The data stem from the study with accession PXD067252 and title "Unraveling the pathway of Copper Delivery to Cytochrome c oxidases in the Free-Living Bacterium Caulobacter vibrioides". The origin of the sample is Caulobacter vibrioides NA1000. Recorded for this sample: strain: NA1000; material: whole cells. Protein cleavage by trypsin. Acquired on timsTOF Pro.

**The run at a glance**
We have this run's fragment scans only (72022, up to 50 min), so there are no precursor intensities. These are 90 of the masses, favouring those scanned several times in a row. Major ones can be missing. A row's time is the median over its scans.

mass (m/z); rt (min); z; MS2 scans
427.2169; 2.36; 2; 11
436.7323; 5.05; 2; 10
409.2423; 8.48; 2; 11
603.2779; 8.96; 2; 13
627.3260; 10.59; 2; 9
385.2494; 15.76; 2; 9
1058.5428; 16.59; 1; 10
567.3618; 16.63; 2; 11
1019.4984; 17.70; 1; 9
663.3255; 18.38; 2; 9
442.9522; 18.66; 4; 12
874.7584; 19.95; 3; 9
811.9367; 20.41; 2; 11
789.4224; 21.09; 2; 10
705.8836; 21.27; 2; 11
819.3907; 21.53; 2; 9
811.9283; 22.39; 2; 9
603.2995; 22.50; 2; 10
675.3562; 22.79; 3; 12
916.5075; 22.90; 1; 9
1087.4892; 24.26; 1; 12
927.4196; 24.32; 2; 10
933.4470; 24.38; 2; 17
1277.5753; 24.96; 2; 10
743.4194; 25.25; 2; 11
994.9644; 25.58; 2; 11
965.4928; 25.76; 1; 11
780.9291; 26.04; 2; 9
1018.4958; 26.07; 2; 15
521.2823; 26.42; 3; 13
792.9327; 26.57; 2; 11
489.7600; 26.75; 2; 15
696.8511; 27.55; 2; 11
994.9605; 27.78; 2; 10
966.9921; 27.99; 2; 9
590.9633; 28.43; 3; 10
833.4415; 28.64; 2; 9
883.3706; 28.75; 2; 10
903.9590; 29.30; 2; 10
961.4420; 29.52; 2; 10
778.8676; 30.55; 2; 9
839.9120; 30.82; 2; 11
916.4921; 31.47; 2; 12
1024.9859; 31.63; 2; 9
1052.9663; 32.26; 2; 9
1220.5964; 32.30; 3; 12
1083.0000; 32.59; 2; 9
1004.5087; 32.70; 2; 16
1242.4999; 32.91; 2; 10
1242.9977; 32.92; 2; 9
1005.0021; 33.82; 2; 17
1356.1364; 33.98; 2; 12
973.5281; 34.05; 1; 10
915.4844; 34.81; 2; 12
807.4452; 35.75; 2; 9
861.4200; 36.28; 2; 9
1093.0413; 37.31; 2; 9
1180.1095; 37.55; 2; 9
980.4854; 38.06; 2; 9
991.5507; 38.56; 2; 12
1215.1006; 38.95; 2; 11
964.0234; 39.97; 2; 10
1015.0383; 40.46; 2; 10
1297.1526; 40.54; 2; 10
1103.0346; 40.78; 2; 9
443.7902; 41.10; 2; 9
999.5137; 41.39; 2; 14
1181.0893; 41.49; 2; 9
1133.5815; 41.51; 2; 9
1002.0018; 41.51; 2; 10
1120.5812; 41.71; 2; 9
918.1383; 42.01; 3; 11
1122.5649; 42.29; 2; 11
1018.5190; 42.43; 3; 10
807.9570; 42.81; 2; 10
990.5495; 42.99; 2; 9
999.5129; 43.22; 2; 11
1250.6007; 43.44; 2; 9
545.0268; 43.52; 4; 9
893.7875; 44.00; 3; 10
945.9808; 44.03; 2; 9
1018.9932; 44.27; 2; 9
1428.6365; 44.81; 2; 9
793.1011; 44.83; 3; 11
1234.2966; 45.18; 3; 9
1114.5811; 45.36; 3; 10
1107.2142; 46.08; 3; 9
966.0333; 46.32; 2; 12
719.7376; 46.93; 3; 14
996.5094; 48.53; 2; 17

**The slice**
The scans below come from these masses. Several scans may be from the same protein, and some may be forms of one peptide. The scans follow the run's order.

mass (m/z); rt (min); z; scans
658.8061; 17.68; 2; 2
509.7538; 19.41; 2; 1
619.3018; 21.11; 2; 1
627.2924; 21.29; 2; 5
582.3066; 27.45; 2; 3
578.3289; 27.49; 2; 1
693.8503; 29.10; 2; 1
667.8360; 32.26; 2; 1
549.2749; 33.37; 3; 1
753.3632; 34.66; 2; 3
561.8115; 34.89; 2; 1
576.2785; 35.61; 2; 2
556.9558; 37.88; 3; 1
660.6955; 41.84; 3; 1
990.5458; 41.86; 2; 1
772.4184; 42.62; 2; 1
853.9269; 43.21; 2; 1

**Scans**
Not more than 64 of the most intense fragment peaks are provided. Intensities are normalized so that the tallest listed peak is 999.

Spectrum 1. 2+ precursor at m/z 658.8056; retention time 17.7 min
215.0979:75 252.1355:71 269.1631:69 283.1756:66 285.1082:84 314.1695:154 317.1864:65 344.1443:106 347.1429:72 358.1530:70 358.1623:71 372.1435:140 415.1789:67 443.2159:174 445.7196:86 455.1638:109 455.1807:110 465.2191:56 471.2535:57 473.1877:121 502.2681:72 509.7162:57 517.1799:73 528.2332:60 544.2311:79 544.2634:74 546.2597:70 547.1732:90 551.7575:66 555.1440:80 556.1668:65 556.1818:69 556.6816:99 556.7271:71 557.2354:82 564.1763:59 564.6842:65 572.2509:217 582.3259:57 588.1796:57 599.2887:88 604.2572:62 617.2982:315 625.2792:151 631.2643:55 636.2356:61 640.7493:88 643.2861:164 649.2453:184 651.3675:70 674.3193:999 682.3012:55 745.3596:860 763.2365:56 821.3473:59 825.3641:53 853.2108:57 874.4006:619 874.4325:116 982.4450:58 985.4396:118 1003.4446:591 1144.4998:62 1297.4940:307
First choice: VDVEEAGN[Deamidated]GQAAR (0.95)
From: Sensory/regulatory protein RpfC (CCNA_02752, A0A0H3CD08)
Identified fragments:
m/z 314.17: b3
m/z 344.14: DVE internal
m/z 358.16: VEE internal
m/z 443.22: b4
m/z 473.19: DVEE internal
m/z 502.27: y5
m/z 544.26: a5
m/z 551.76: y11++
m/z 572.25: b5
m/z 617.30: y6
m/z 625.28: b6-H2O
m/z 643.29: b6
m/z 674.32: y7
m/z 682.30: b7-H2O
m/z 745.36: y8
m/z 874.40: y9
m/z 985.44: y10-H2O
m/z 1003.44: y10

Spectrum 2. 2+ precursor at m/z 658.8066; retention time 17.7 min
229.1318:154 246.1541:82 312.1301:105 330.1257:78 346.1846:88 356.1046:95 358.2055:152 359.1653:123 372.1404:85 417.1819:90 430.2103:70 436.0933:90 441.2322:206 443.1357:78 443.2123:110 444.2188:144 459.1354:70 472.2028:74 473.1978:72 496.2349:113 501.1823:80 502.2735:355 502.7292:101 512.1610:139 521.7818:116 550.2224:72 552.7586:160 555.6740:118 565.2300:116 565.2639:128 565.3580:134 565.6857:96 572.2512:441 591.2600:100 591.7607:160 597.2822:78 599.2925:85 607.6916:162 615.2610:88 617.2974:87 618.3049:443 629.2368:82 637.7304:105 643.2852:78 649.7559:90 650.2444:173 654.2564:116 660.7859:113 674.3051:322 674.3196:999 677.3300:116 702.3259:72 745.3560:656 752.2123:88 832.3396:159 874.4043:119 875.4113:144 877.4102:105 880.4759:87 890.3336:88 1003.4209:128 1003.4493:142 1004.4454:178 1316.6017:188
Same precursor as scan 1 and at about the same time. Shared peaks include that scan's b5, b6, y5, y6, y7, y8, y9 and y10.
First choice: VDVEEAGN[Deamidated]GQAAR (0.99)
From: Sensory/regulatory protein RpfC (CCNA_02752, A0A0H3CD08)
Identified fragments:
m/z 229.13: y2-NH3
m/z 246.15: y2
m/z 330.13: EEA internal
m/z 443.21: b4
m/z 502.27: y5
m/z 572.25: b5
m/z 617.30: y6
m/z 643.29: b6
m/z 674.32: y7
m/z 745.36: y8
m/z 874.40: y9
m/z 1003.45: y10
m/z 1004.45: y10 iso1
m/z 1316.60: p

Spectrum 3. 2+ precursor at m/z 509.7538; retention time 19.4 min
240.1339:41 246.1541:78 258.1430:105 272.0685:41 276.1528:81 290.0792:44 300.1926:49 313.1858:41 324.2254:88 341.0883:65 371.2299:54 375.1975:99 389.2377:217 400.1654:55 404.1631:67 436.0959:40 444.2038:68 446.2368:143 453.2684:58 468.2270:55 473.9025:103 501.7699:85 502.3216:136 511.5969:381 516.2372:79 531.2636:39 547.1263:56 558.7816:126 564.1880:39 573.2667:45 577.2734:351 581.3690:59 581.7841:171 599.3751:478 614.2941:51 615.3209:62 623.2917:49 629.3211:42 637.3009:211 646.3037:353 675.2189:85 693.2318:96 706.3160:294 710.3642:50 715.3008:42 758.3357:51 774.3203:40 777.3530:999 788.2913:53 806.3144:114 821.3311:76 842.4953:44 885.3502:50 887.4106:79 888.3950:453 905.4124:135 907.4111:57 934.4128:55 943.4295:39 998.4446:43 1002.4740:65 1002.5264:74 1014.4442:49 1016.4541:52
First choice: IQAEMAEAR (0.99)
From: Sensory/regulatory protein RpfC (CCNA_02752, A0A0H3CD08)
Identified fragments:
m/z 246.15: y2
m/z 313.19: b3
m/z 375.20: y3
m/z 444.20: y8-H2O++
m/z 446.24: y4
m/z 573.27: b5
m/z 577.27: y5
m/z 706.32: y6
m/z 777.35: y7
m/z 905.41: y8

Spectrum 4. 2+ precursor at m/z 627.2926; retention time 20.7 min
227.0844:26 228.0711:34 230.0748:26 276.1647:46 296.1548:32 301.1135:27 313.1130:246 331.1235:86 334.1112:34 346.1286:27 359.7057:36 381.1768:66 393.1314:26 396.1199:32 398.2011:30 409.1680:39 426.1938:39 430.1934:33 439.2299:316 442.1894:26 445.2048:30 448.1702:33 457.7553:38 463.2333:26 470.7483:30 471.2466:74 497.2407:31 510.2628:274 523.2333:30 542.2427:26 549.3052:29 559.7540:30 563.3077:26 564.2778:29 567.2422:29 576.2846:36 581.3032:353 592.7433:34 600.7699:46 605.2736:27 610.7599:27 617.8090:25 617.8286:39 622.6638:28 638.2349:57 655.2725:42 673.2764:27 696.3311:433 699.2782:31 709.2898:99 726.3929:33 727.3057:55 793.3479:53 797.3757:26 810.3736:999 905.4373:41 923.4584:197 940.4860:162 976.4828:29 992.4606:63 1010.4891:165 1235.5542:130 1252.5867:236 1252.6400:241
First choice: ENSLNDAAYTR (0.99)
From: FecR family protein (CCNA_02791, A0A0H3CBH1)
Identified fragments:
m/z 230.07: ND internal
m/z 276.16: y2
m/z 301.11: NDA internal
m/z 313.11: b3-H2O
m/z 331.12: b3
m/z 426.19: b4-H2O
m/z 430.19: SLND internal
m/z 439.23: y3
m/z 497.24: y9-NH3++
m/z 510.26: y4
m/z 564.28: y5-NH3
m/z 581.30: y5
m/z 655.27: b6-H2O
m/z 673.28: b6
m/z 696.33: y6
m/z 793.35: y7-NH3
m/z 810.37: y7
m/z 905.44: y8-H2O
m/z 923.46: y8
m/z 1010.49: y9

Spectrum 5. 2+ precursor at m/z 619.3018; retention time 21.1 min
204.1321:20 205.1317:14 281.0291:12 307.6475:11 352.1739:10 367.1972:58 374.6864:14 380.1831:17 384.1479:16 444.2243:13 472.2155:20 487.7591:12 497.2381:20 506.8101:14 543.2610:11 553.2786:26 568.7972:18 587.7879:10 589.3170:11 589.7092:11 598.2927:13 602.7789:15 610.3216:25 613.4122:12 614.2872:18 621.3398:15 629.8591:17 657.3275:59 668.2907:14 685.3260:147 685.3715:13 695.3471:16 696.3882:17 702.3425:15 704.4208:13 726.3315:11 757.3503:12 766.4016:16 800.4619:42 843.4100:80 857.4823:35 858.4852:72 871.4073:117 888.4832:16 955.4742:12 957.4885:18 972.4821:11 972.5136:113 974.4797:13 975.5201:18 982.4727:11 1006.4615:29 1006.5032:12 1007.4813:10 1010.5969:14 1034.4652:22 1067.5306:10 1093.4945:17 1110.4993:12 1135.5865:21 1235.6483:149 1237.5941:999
First choice: ARDEAAAWYGK (0.99)
From: FecR family protein (CCNA_02791, A0A0H3CBH1)
Identified fragments:
m/z 204.13: y2
m/z 307.65: b6++
m/z 367.20: y3
m/z 472.22: b4
m/z 543.26: b5
m/z 553.28: y4
m/z 614.29: b6
m/z 657.33: a7
m/z 668.29: b7-NH3
m/z 685.33: b7
m/z 695.35: y6
m/z 766.40: y7
m/z 843.41: a8
m/z 871.41: b8
m/z 1034.47: b9
m/z 1237.59: p

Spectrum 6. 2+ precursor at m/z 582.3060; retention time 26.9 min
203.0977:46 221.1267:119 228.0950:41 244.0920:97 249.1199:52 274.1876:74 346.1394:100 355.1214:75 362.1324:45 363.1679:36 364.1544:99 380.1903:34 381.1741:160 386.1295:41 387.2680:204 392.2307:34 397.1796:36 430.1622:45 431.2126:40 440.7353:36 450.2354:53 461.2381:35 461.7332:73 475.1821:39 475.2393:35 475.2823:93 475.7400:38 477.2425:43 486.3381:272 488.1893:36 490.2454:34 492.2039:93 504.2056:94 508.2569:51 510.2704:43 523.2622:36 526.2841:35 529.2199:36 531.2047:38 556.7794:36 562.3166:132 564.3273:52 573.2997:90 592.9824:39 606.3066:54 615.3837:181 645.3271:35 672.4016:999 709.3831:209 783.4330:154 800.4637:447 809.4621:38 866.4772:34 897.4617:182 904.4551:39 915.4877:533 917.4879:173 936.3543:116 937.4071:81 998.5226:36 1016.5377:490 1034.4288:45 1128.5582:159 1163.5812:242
First choice: FTDQGEVIVR (0.99)
From: Sensory/regulatory protein RpfC (CCNA_02752, A0A0H3CD08)
Identified fragments:
m/z 221.13: a2
m/z 244.09: DQ internal
m/z 249.12: b2
m/z 274.19: y2
m/z 346.14: b3-H2O
m/z 364.15: b3
m/z 387.27: y3
m/z 475.18: b4-NH3
m/z 486.34: y4
m/z 492.20: b4
m/z 573.30: p-H2O++
m/z 615.38: y5
m/z 672.40: y6
m/z 783.43: y7-NH3
m/z 800.46: y7
m/z 897.46: y8-H2O
m/z 915.49: y8
m/z 998.52: y9-H2O
m/z 1016.54: y9

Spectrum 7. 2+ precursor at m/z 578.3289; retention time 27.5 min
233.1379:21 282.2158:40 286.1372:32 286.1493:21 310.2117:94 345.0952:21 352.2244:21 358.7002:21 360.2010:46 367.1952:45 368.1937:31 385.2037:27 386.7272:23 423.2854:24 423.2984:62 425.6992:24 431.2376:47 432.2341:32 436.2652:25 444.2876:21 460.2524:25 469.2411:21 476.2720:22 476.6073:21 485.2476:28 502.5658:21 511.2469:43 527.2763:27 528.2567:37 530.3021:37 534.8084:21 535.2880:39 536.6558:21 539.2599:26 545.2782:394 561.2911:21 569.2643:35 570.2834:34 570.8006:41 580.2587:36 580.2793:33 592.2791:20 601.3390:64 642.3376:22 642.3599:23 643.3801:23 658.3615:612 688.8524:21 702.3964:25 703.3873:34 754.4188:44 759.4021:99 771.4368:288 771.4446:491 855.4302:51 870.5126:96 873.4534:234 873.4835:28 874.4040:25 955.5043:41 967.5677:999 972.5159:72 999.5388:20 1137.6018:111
First choice: STPVILNAGQR (0.99)
From: FecR family protein (CCNA_02791, A0A0H3CBH1)
Identified fragments:
m/z 286.14: b3
m/z 286.15: y2-NH3
m/z 310.21: PVI internal
m/z 360.20: y3
m/z 367.20: b4-H2O
m/z 385.20: b4
m/z 423.30: PVIL internal
m/z 431.24: y4
m/z 528.26: y5-NH3
m/z 534.81: y10++
m/z 545.28: y5
m/z 658.36: y6
m/z 754.42: y7-NH3
m/z 771.44: y7
m/z 870.51: y8
m/z 967.57: y9

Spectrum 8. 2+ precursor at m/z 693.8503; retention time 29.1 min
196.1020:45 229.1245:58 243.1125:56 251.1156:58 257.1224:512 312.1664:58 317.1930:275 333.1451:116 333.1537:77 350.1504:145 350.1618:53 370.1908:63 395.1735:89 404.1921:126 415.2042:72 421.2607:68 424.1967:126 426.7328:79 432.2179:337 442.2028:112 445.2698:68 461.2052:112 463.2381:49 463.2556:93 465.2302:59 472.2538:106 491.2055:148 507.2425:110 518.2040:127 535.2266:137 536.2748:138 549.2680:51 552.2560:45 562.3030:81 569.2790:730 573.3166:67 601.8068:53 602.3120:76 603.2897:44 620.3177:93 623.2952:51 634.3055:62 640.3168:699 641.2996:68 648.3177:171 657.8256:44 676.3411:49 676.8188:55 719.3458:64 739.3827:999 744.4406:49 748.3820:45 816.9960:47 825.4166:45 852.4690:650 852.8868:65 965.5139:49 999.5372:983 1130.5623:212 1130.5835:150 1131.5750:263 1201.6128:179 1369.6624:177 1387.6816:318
First choice: GQAMFIVAHDAAR (0.99)
From: FecR family protein (CCNA_02791, A0A0H3CBH1)
Identified fragments:
m/z 257.12: b3
m/z 317.19: y3
m/z 350.15: AMF internal
m/z 370.19: y7++
m/z 426.73: y8++
m/z 432.22: y4
m/z 463.24: AMFI internal
m/z 518.20: b5-NH3
m/z 535.23: b5
m/z 552.26: y5-NH3
m/z 569.28: y5
m/z 620.32: a6
m/z 623.30: y6-NH3
m/z 640.32: y6
m/z 648.32: b6
m/z 739.38: y7
m/z 852.47: y8
m/z 999.54: y9
m/z 1130.58: y10
m/z 1201.61: y11

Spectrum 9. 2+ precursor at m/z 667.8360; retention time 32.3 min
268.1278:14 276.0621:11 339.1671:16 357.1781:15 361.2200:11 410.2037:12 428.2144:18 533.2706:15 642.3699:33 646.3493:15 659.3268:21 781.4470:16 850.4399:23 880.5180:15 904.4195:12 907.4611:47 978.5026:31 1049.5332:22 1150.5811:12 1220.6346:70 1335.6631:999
First choice: SPTAAGGFLGDSVR (0.99)
From: Sensory/regulatory protein RpfC (CCNA_02752, A0A0H3CD08)
Identified fragments:
m/z 268.13: b3-H2O
m/z 339.17: b4-H2O
m/z 357.18: b4
m/z 361.22: y3
m/z 410.20: b5-H2O
m/z 428.21: b5
m/z 533.27: y5
m/z 646.35: y6
m/z 659.33: p-NH3++
m/z 850.44: y8
m/z 907.46: y9
m/z 978.50: y10
m/z 1049.53: y11
m/z 1150.58: y12

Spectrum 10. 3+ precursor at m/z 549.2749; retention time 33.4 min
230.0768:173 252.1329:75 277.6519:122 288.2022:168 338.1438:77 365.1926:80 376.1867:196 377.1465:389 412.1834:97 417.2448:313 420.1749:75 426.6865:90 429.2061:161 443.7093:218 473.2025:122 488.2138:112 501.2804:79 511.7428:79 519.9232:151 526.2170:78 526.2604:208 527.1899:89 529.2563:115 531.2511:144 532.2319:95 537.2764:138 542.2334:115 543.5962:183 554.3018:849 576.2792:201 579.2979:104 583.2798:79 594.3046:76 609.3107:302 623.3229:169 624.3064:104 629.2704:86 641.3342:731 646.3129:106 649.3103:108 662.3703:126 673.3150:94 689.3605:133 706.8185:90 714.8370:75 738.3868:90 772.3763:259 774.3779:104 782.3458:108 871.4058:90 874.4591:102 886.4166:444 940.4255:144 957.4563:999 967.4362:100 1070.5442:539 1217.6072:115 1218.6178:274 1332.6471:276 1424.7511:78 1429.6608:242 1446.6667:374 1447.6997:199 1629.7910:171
First choice: AKNDFLANMSHEIR (0.99)
From: Sensory/regulatory protein RpfC (CCNA_02752, A0A0H3CD08)
Identified fragments:
m/z 230.08: ND internal
m/z 277.65: y4++
m/z 288.20: y2
m/z 376.19: DFL internal
m/z 377.15: NDF internal
m/z 412.18: b4-NH3
m/z 417.24: y3
m/z 429.21: b4
m/z 443.71: y7++
m/z 537.28: y4-NH3
m/z 543.60: p-NH3+++
m/z 554.30: y4
m/z 576.28: b5
m/z 609.31: y10++
m/z 623.32: y5-H2O
m/z 624.31: y5-NH3
m/z 641.33: y5
m/z 689.36: b6
m/z 714.84: y12-H2O++
m/z 772.38: y6
m/z 874.46: b8
m/z 886.42: y7
m/z 940.43: y8-NH3
m/z 957.46: y8
m/z 1070.54: y9
m/z 1217.61: y10
m/z 1332.65: y11
m/z 1429.66: y12-NH3
m/z 1446.67: y12

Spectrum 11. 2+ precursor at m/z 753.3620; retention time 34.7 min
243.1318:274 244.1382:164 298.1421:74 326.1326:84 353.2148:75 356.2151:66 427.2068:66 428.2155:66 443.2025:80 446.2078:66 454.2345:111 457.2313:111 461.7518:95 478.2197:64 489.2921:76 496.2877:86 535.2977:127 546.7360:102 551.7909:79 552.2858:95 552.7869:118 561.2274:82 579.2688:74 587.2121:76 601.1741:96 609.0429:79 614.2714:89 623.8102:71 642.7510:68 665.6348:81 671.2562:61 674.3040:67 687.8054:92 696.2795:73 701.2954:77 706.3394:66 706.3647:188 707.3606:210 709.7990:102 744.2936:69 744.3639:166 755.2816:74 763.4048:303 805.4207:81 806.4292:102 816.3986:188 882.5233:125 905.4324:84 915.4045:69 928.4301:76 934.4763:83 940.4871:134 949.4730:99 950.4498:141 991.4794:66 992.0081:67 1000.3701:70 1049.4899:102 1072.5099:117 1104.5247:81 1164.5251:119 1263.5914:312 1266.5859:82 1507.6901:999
First choice: IEVDDEVNGFVNR (0.99)
From: Sensory/regulatory protein RpfC (CCNA_02752, A0A0H3CD08)
Identified fragments:
m/z 243.13: b2
m/z 457.23: b4
m/z 535.30: y4
m/z 687.81: y12-H2O++
m/z 701.30: b6
m/z 706.36: y6
m/z 744.36: p-H2O++
m/z 805.42: y7
m/z 934.48: y8
m/z 1049.49: y9
m/z 1164.53: y10
m/z 1263.59: y11

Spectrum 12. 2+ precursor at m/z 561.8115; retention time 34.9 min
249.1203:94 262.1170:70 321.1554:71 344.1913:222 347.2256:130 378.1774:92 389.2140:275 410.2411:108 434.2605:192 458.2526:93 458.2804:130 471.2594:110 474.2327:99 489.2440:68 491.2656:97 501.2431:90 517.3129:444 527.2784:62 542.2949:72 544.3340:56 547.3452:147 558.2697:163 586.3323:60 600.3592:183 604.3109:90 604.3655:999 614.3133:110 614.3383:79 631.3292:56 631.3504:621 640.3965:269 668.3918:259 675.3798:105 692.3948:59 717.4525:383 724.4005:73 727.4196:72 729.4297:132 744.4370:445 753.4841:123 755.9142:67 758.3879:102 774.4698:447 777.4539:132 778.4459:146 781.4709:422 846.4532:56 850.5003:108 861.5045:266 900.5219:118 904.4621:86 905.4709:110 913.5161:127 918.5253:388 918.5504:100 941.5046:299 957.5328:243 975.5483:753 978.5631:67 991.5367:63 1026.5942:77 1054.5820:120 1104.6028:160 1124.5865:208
First choice: FGGSGLGLSISK (0.99)
From: Sensory/regulatory protein RpfC (CCNA_02752, A0A0H3CD08)
Identified fragments:
m/z 262.12: b3
m/z 347.23: y3
m/z 434.26: y4
m/z 501.24: b6-H2O
m/z 547.35: y5
m/z 558.27: b7-H2O
m/z 604.37: y6
m/z 717.45: y7
m/z 758.39: b9-H2O
m/z 774.47: y8
m/z 861.50: y9
m/z 900.52: y10-H2O
m/z 918.53: y10
m/z 957.53: y11-H2O
m/z 975.55: y11
Likely interfering peptide: MGLRPILC[Carbamidomethyl]INKVDR/3 at m/z 562.32, with y3 389.21, b4 458.25, y4 517.31, y5 631.35, b6 668.39, y6 744.44, b7 781.47, y7 904.46, b8 941.50

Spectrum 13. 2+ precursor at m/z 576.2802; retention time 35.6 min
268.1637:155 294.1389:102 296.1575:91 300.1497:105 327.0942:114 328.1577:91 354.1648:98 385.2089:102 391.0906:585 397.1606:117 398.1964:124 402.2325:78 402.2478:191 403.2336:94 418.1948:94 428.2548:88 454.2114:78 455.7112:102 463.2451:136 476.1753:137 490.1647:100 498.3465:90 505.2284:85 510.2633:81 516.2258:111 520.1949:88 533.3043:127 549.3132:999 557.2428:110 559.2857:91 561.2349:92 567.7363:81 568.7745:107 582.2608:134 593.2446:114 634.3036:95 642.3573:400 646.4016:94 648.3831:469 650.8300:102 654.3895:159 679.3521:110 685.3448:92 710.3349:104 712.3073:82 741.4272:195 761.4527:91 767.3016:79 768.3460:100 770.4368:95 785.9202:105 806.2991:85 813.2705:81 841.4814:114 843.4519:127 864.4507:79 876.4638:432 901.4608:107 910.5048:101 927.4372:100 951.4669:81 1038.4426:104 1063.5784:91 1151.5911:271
First choice: C[Carbamidomethyl]DDLVFGVAR (0.90)
From: Sensory/regulatory protein RpfC (CCNA_02752, A0A0H3CD08)
Identified fragments:
m/z 391.09: b3
m/z 402.25: y4
m/z 403.23: VFGV internal
m/z 549.31: y5
m/z 648.38: y6
m/z 761.45: y7

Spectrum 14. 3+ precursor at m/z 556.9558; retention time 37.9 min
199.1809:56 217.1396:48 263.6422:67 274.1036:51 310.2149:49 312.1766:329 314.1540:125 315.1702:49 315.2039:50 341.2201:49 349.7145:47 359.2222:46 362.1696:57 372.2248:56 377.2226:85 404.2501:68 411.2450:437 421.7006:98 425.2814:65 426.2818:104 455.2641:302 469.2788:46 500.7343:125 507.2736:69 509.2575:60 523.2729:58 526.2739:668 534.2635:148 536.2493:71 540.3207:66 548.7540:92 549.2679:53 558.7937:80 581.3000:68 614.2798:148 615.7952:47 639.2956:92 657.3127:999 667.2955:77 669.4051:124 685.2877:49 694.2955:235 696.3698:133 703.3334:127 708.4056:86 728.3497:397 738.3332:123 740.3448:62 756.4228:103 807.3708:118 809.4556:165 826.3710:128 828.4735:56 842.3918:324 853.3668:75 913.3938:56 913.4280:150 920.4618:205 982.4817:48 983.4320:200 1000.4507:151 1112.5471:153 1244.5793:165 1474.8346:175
First choice: TPIIMLSANAMDVHR (0.99)
From: Sensory/regulatory protein RpfC (CCNA_02752, A0A0H3CD08)
Identified fragments:
m/z 263.64: y4++
m/z 312.18: y2
m/z 411.25: y3
m/z 421.70: y7++
m/z 425.28: b4
m/z 500.73: y9++
m/z 523.27: y14+++
m/z 526.27: y4
m/z 548.75: y10-NH3++
m/z 614.28: y11-NH3++
m/z 639.30: y5-H2O
m/z 657.31: y5
m/z 669.41: b6
m/z 728.35: y6
m/z 756.42: b7
m/z 809.46: b8-H2O
m/z 842.39: y7
m/z 913.43: y8
m/z 983.43: y9-NH3
m/z 1000.45: y9
m/z 1244.58: y11

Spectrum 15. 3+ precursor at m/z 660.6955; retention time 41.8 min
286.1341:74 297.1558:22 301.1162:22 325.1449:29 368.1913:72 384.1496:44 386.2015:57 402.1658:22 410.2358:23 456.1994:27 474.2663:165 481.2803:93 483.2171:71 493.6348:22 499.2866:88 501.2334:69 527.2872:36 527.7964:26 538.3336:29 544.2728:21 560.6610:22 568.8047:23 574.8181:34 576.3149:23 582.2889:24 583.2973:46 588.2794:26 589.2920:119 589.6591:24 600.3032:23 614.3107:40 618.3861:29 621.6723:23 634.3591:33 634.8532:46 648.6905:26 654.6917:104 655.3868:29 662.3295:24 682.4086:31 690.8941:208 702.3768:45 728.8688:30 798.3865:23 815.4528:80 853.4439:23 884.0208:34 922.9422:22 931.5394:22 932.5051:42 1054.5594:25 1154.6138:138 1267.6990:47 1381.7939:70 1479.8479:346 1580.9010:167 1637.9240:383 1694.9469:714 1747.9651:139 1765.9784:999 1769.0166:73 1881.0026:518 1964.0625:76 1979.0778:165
First choice: VDAGGTVILTTHILDVAER (0.99)
From: ABC transporter ATP-binding protein (CCNA_00881, A0A0H3C816)
Identified fragments:
m/z 301.12: DAGG internal
m/z 474.27: y4
m/z 483.22: b6-H2O
m/z 501.23: b6
m/z 527.29: y9++
m/z 568.80: y10-H2O++
m/z 582.29: b7-H2O
m/z 589.29: y5
m/z 600.30: b7
m/z 634.36: y11++
m/z 654.69: p-H2O+++
m/z 690.89: y12++
m/z 702.38: y6
m/z 815.45: y7
m/z 1154.61: y10
m/z 1267.70: y11
m/z 1479.85: y13
m/z 1580.90: y14
m/z 1637.92: y15
m/z 1694.95: y16
m/z 1747.97: y17-H2O
m/z 1765.98: y17
m/z 1881.00: y18

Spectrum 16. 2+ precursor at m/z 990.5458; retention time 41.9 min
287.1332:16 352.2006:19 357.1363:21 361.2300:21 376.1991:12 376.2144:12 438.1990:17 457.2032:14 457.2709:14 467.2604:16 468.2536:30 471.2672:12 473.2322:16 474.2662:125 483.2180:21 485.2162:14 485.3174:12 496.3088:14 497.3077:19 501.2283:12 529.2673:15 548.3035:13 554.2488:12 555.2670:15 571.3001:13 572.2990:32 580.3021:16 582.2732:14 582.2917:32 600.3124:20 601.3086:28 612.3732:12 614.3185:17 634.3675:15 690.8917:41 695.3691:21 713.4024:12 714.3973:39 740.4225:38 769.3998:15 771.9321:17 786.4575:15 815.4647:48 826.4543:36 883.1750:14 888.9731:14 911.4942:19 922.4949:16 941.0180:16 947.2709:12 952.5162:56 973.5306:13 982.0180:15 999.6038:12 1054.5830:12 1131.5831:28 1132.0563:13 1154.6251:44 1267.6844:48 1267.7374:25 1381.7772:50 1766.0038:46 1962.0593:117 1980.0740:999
Same neutral mass as scan 15, in a different charge state and at about the same time. Shared peaks include that scan's b6, y4, y7, y10, y11, y12++ and y17.
First choice: VDAGGTVILTTHILDVAER (0.99)
From: ABC transporter ATP-binding protein (CCNA_00881, A0A0H3C816)
Identified fragments:
m/z 287.13: y2-NH3
m/z 473.23: a6
m/z 474.27: y4
m/z 483.22: b6-H2O
m/z 501.23: b6
m/z 582.29: b7-H2O
m/z 690.89: y12++
m/z 695.37: b8-H2O
m/z 740.42: y13++
m/z 815.46: y7
m/z 826.45: b9
m/z 941.02: y18++
m/z 952.52: y8
m/z 982.02: p-NH3++
m/z 1154.63: y10
m/z 1267.68: y11
m/z 1766.00: y17
m/z 1980.07: p

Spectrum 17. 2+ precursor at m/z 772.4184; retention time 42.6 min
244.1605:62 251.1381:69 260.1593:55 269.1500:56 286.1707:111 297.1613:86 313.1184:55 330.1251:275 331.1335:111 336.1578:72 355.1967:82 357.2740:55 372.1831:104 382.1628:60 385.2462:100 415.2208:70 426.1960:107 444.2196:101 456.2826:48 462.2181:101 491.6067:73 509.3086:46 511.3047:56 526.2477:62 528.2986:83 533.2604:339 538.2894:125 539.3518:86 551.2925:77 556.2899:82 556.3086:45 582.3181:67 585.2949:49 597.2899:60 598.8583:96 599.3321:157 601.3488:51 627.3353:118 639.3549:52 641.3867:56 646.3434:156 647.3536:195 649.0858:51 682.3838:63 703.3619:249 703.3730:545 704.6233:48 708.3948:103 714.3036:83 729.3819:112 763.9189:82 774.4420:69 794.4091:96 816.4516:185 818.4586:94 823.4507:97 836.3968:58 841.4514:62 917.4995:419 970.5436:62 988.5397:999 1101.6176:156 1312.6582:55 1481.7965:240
First choice: AEELLATLGLASEAR (0.99)
From: ABC transporter ATP-binding protein (CCNA_00881, A0A0H3C816)
Identified fragments:
m/z 330.13: b3
m/z 444.22: y4-H2O
m/z 462.22: y4
m/z 528.30: a5
m/z 533.26: y5
m/z 538.29: b5-H2O
m/z 556.29: b5
m/z 598.86: y12-H2O++
m/z 599.33: y12-NH3++
m/z 627.34: b6
m/z 646.34: y6
m/z 703.37: y7
m/z 763.92: p-NH3++
m/z 816.45: y8
m/z 823.45: b8-H2O
m/z 841.45: b8
m/z 917.50: y9
m/z 970.54: y10-H2O
m/z 988.54: y10
m/z 1101.62: y11

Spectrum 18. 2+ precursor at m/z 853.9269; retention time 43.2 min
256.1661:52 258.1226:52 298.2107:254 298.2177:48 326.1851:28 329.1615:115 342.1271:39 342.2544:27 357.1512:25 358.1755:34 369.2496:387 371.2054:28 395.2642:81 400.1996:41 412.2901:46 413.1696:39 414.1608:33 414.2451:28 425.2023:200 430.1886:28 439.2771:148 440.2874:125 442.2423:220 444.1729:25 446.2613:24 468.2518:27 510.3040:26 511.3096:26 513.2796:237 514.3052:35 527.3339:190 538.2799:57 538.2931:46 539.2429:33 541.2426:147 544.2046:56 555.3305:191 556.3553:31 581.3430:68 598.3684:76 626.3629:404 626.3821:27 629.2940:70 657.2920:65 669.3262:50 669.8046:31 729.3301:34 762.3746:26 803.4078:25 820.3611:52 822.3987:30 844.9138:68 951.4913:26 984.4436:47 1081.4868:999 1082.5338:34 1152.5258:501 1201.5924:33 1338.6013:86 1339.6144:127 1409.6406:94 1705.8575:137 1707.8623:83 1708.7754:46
First choice: ALLAWAPDEAMIYDK (0.99)
From: ABC transporter ATP-binding protein (CCNA_00881, A0A0H3C816)
Identified fragments:
m/z 258.12: AW internal
m/z 298.21: b3
m/z 329.16: AWA internal
m/z 342.13: PDE internal
m/z 369.25: b4
m/z 371.21: LAW internal
m/z 413.17: APDE internal
m/z 425.20: y3
m/z 442.24: LAWA internal
m/z 527.33: a5
m/z 538.29: y4
m/z 541.24: y9++
m/z 544.20: PDEAM internal
m/z 555.33: b5
m/z 598.37: a6
m/z 626.36: b6
m/z 657.29: PDEAMI internal
m/z 669.33: y5
m/z 669.80: y11++
m/z 844.91: p-H2O++
m/z 984.44: y8
m/z 1081.49: y9
m/z 1152.53: y10
m/z 1338.60: y11
m/z 1339.61: y11 iso1
m/z 1409.64: y12

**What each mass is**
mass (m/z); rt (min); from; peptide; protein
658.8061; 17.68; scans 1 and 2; VDVEEAGN[Deamidated]GQAAR; Sensory/regulatory protein RpfC (A0A0H3CD08)
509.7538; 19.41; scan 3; IQAEMAEAR; Sensory/regulatory protein RpfC (A0A0H3CD08)
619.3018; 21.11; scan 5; ARDEAAAWYGK; FecR family protein (A0A0H3CBH1)
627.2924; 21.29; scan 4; ENSLNDAAYTR; FecR family protein (A0A0H3CBH1)
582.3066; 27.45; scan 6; FTDQGEVIVR; Sensory/regulatory protein RpfC (A0A0H3CD08)
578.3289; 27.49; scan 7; STPVILNAGQR; FecR family protein (A0A0H3CBH1)
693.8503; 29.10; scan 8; GQAMFIVAHDAAR; FecR family protein (A0A0H3CBH1)
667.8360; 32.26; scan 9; SPTAAGGFLGDSVR; Sensory/regulatory protein RpfC (A0A0H3CD08)
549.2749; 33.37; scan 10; AKNDFLANMSHEIR; Sensory/regulatory protein RpfC (A0A0H3CD08)
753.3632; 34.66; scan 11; IEVDDEVNGFVNR; Sensory/regulatory protein RpfC (A0A0H3CD08)
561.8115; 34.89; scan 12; FGGSGLGLSISK; Sensory/regulatory protein RpfC (A0A0H3CD08)
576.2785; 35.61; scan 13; C[Carbamidomethyl]DDLVFGVAR; Sensory/regulatory protein RpfC (A0A0H3CD08)
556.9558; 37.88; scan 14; TPIIMLSANAMDVHR; Sensory/regulatory protein RpfC (A0A0H3CD08)
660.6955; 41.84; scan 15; VDAGGTVILTTHILDVAER; ABC transporter ATP-binding protein (A0A0H3C816)
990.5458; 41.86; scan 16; VDAGGTVILTTHILDVAER; ABC transporter ATP-binding protein (A0A0H3C816)
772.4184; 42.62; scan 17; AEELLATLGLASEAR; ABC transporter ATP-binding protein (A0A0H3C816)
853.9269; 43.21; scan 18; ALLAWAPDEAMIYDK; ABC transporter ATP-binding protein (A0A0H3C816)

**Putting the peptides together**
- Scans 1, 2, 3, 6, 9, 10, 11, 12, 13 and 14: 9 peptides of Sensory/regulatory protein RpfC (CCNA_02752, A0A0H3CD08). These scans cover residues 256-268, 286-295, 303-311, 320-333, 423-436, 451-473, 508-519 and 645-659 of its 690 residues.
- Scans 4, 5, 7 and 8: 4 peptides of FecR family protein (CCNA_02791, A0A0H3CBH1). These scans cover residues 26-36, 55-65, 179-191 and 246-256 of its 357 residues.
- Scans 15, 16, 17 and 18: 3 peptides of ABC transporter ATP-binding protein (CCNA_00881, A0A0H3C816). These scans cover residues 80-94, 119-133 and 185-203 of its 250 residues.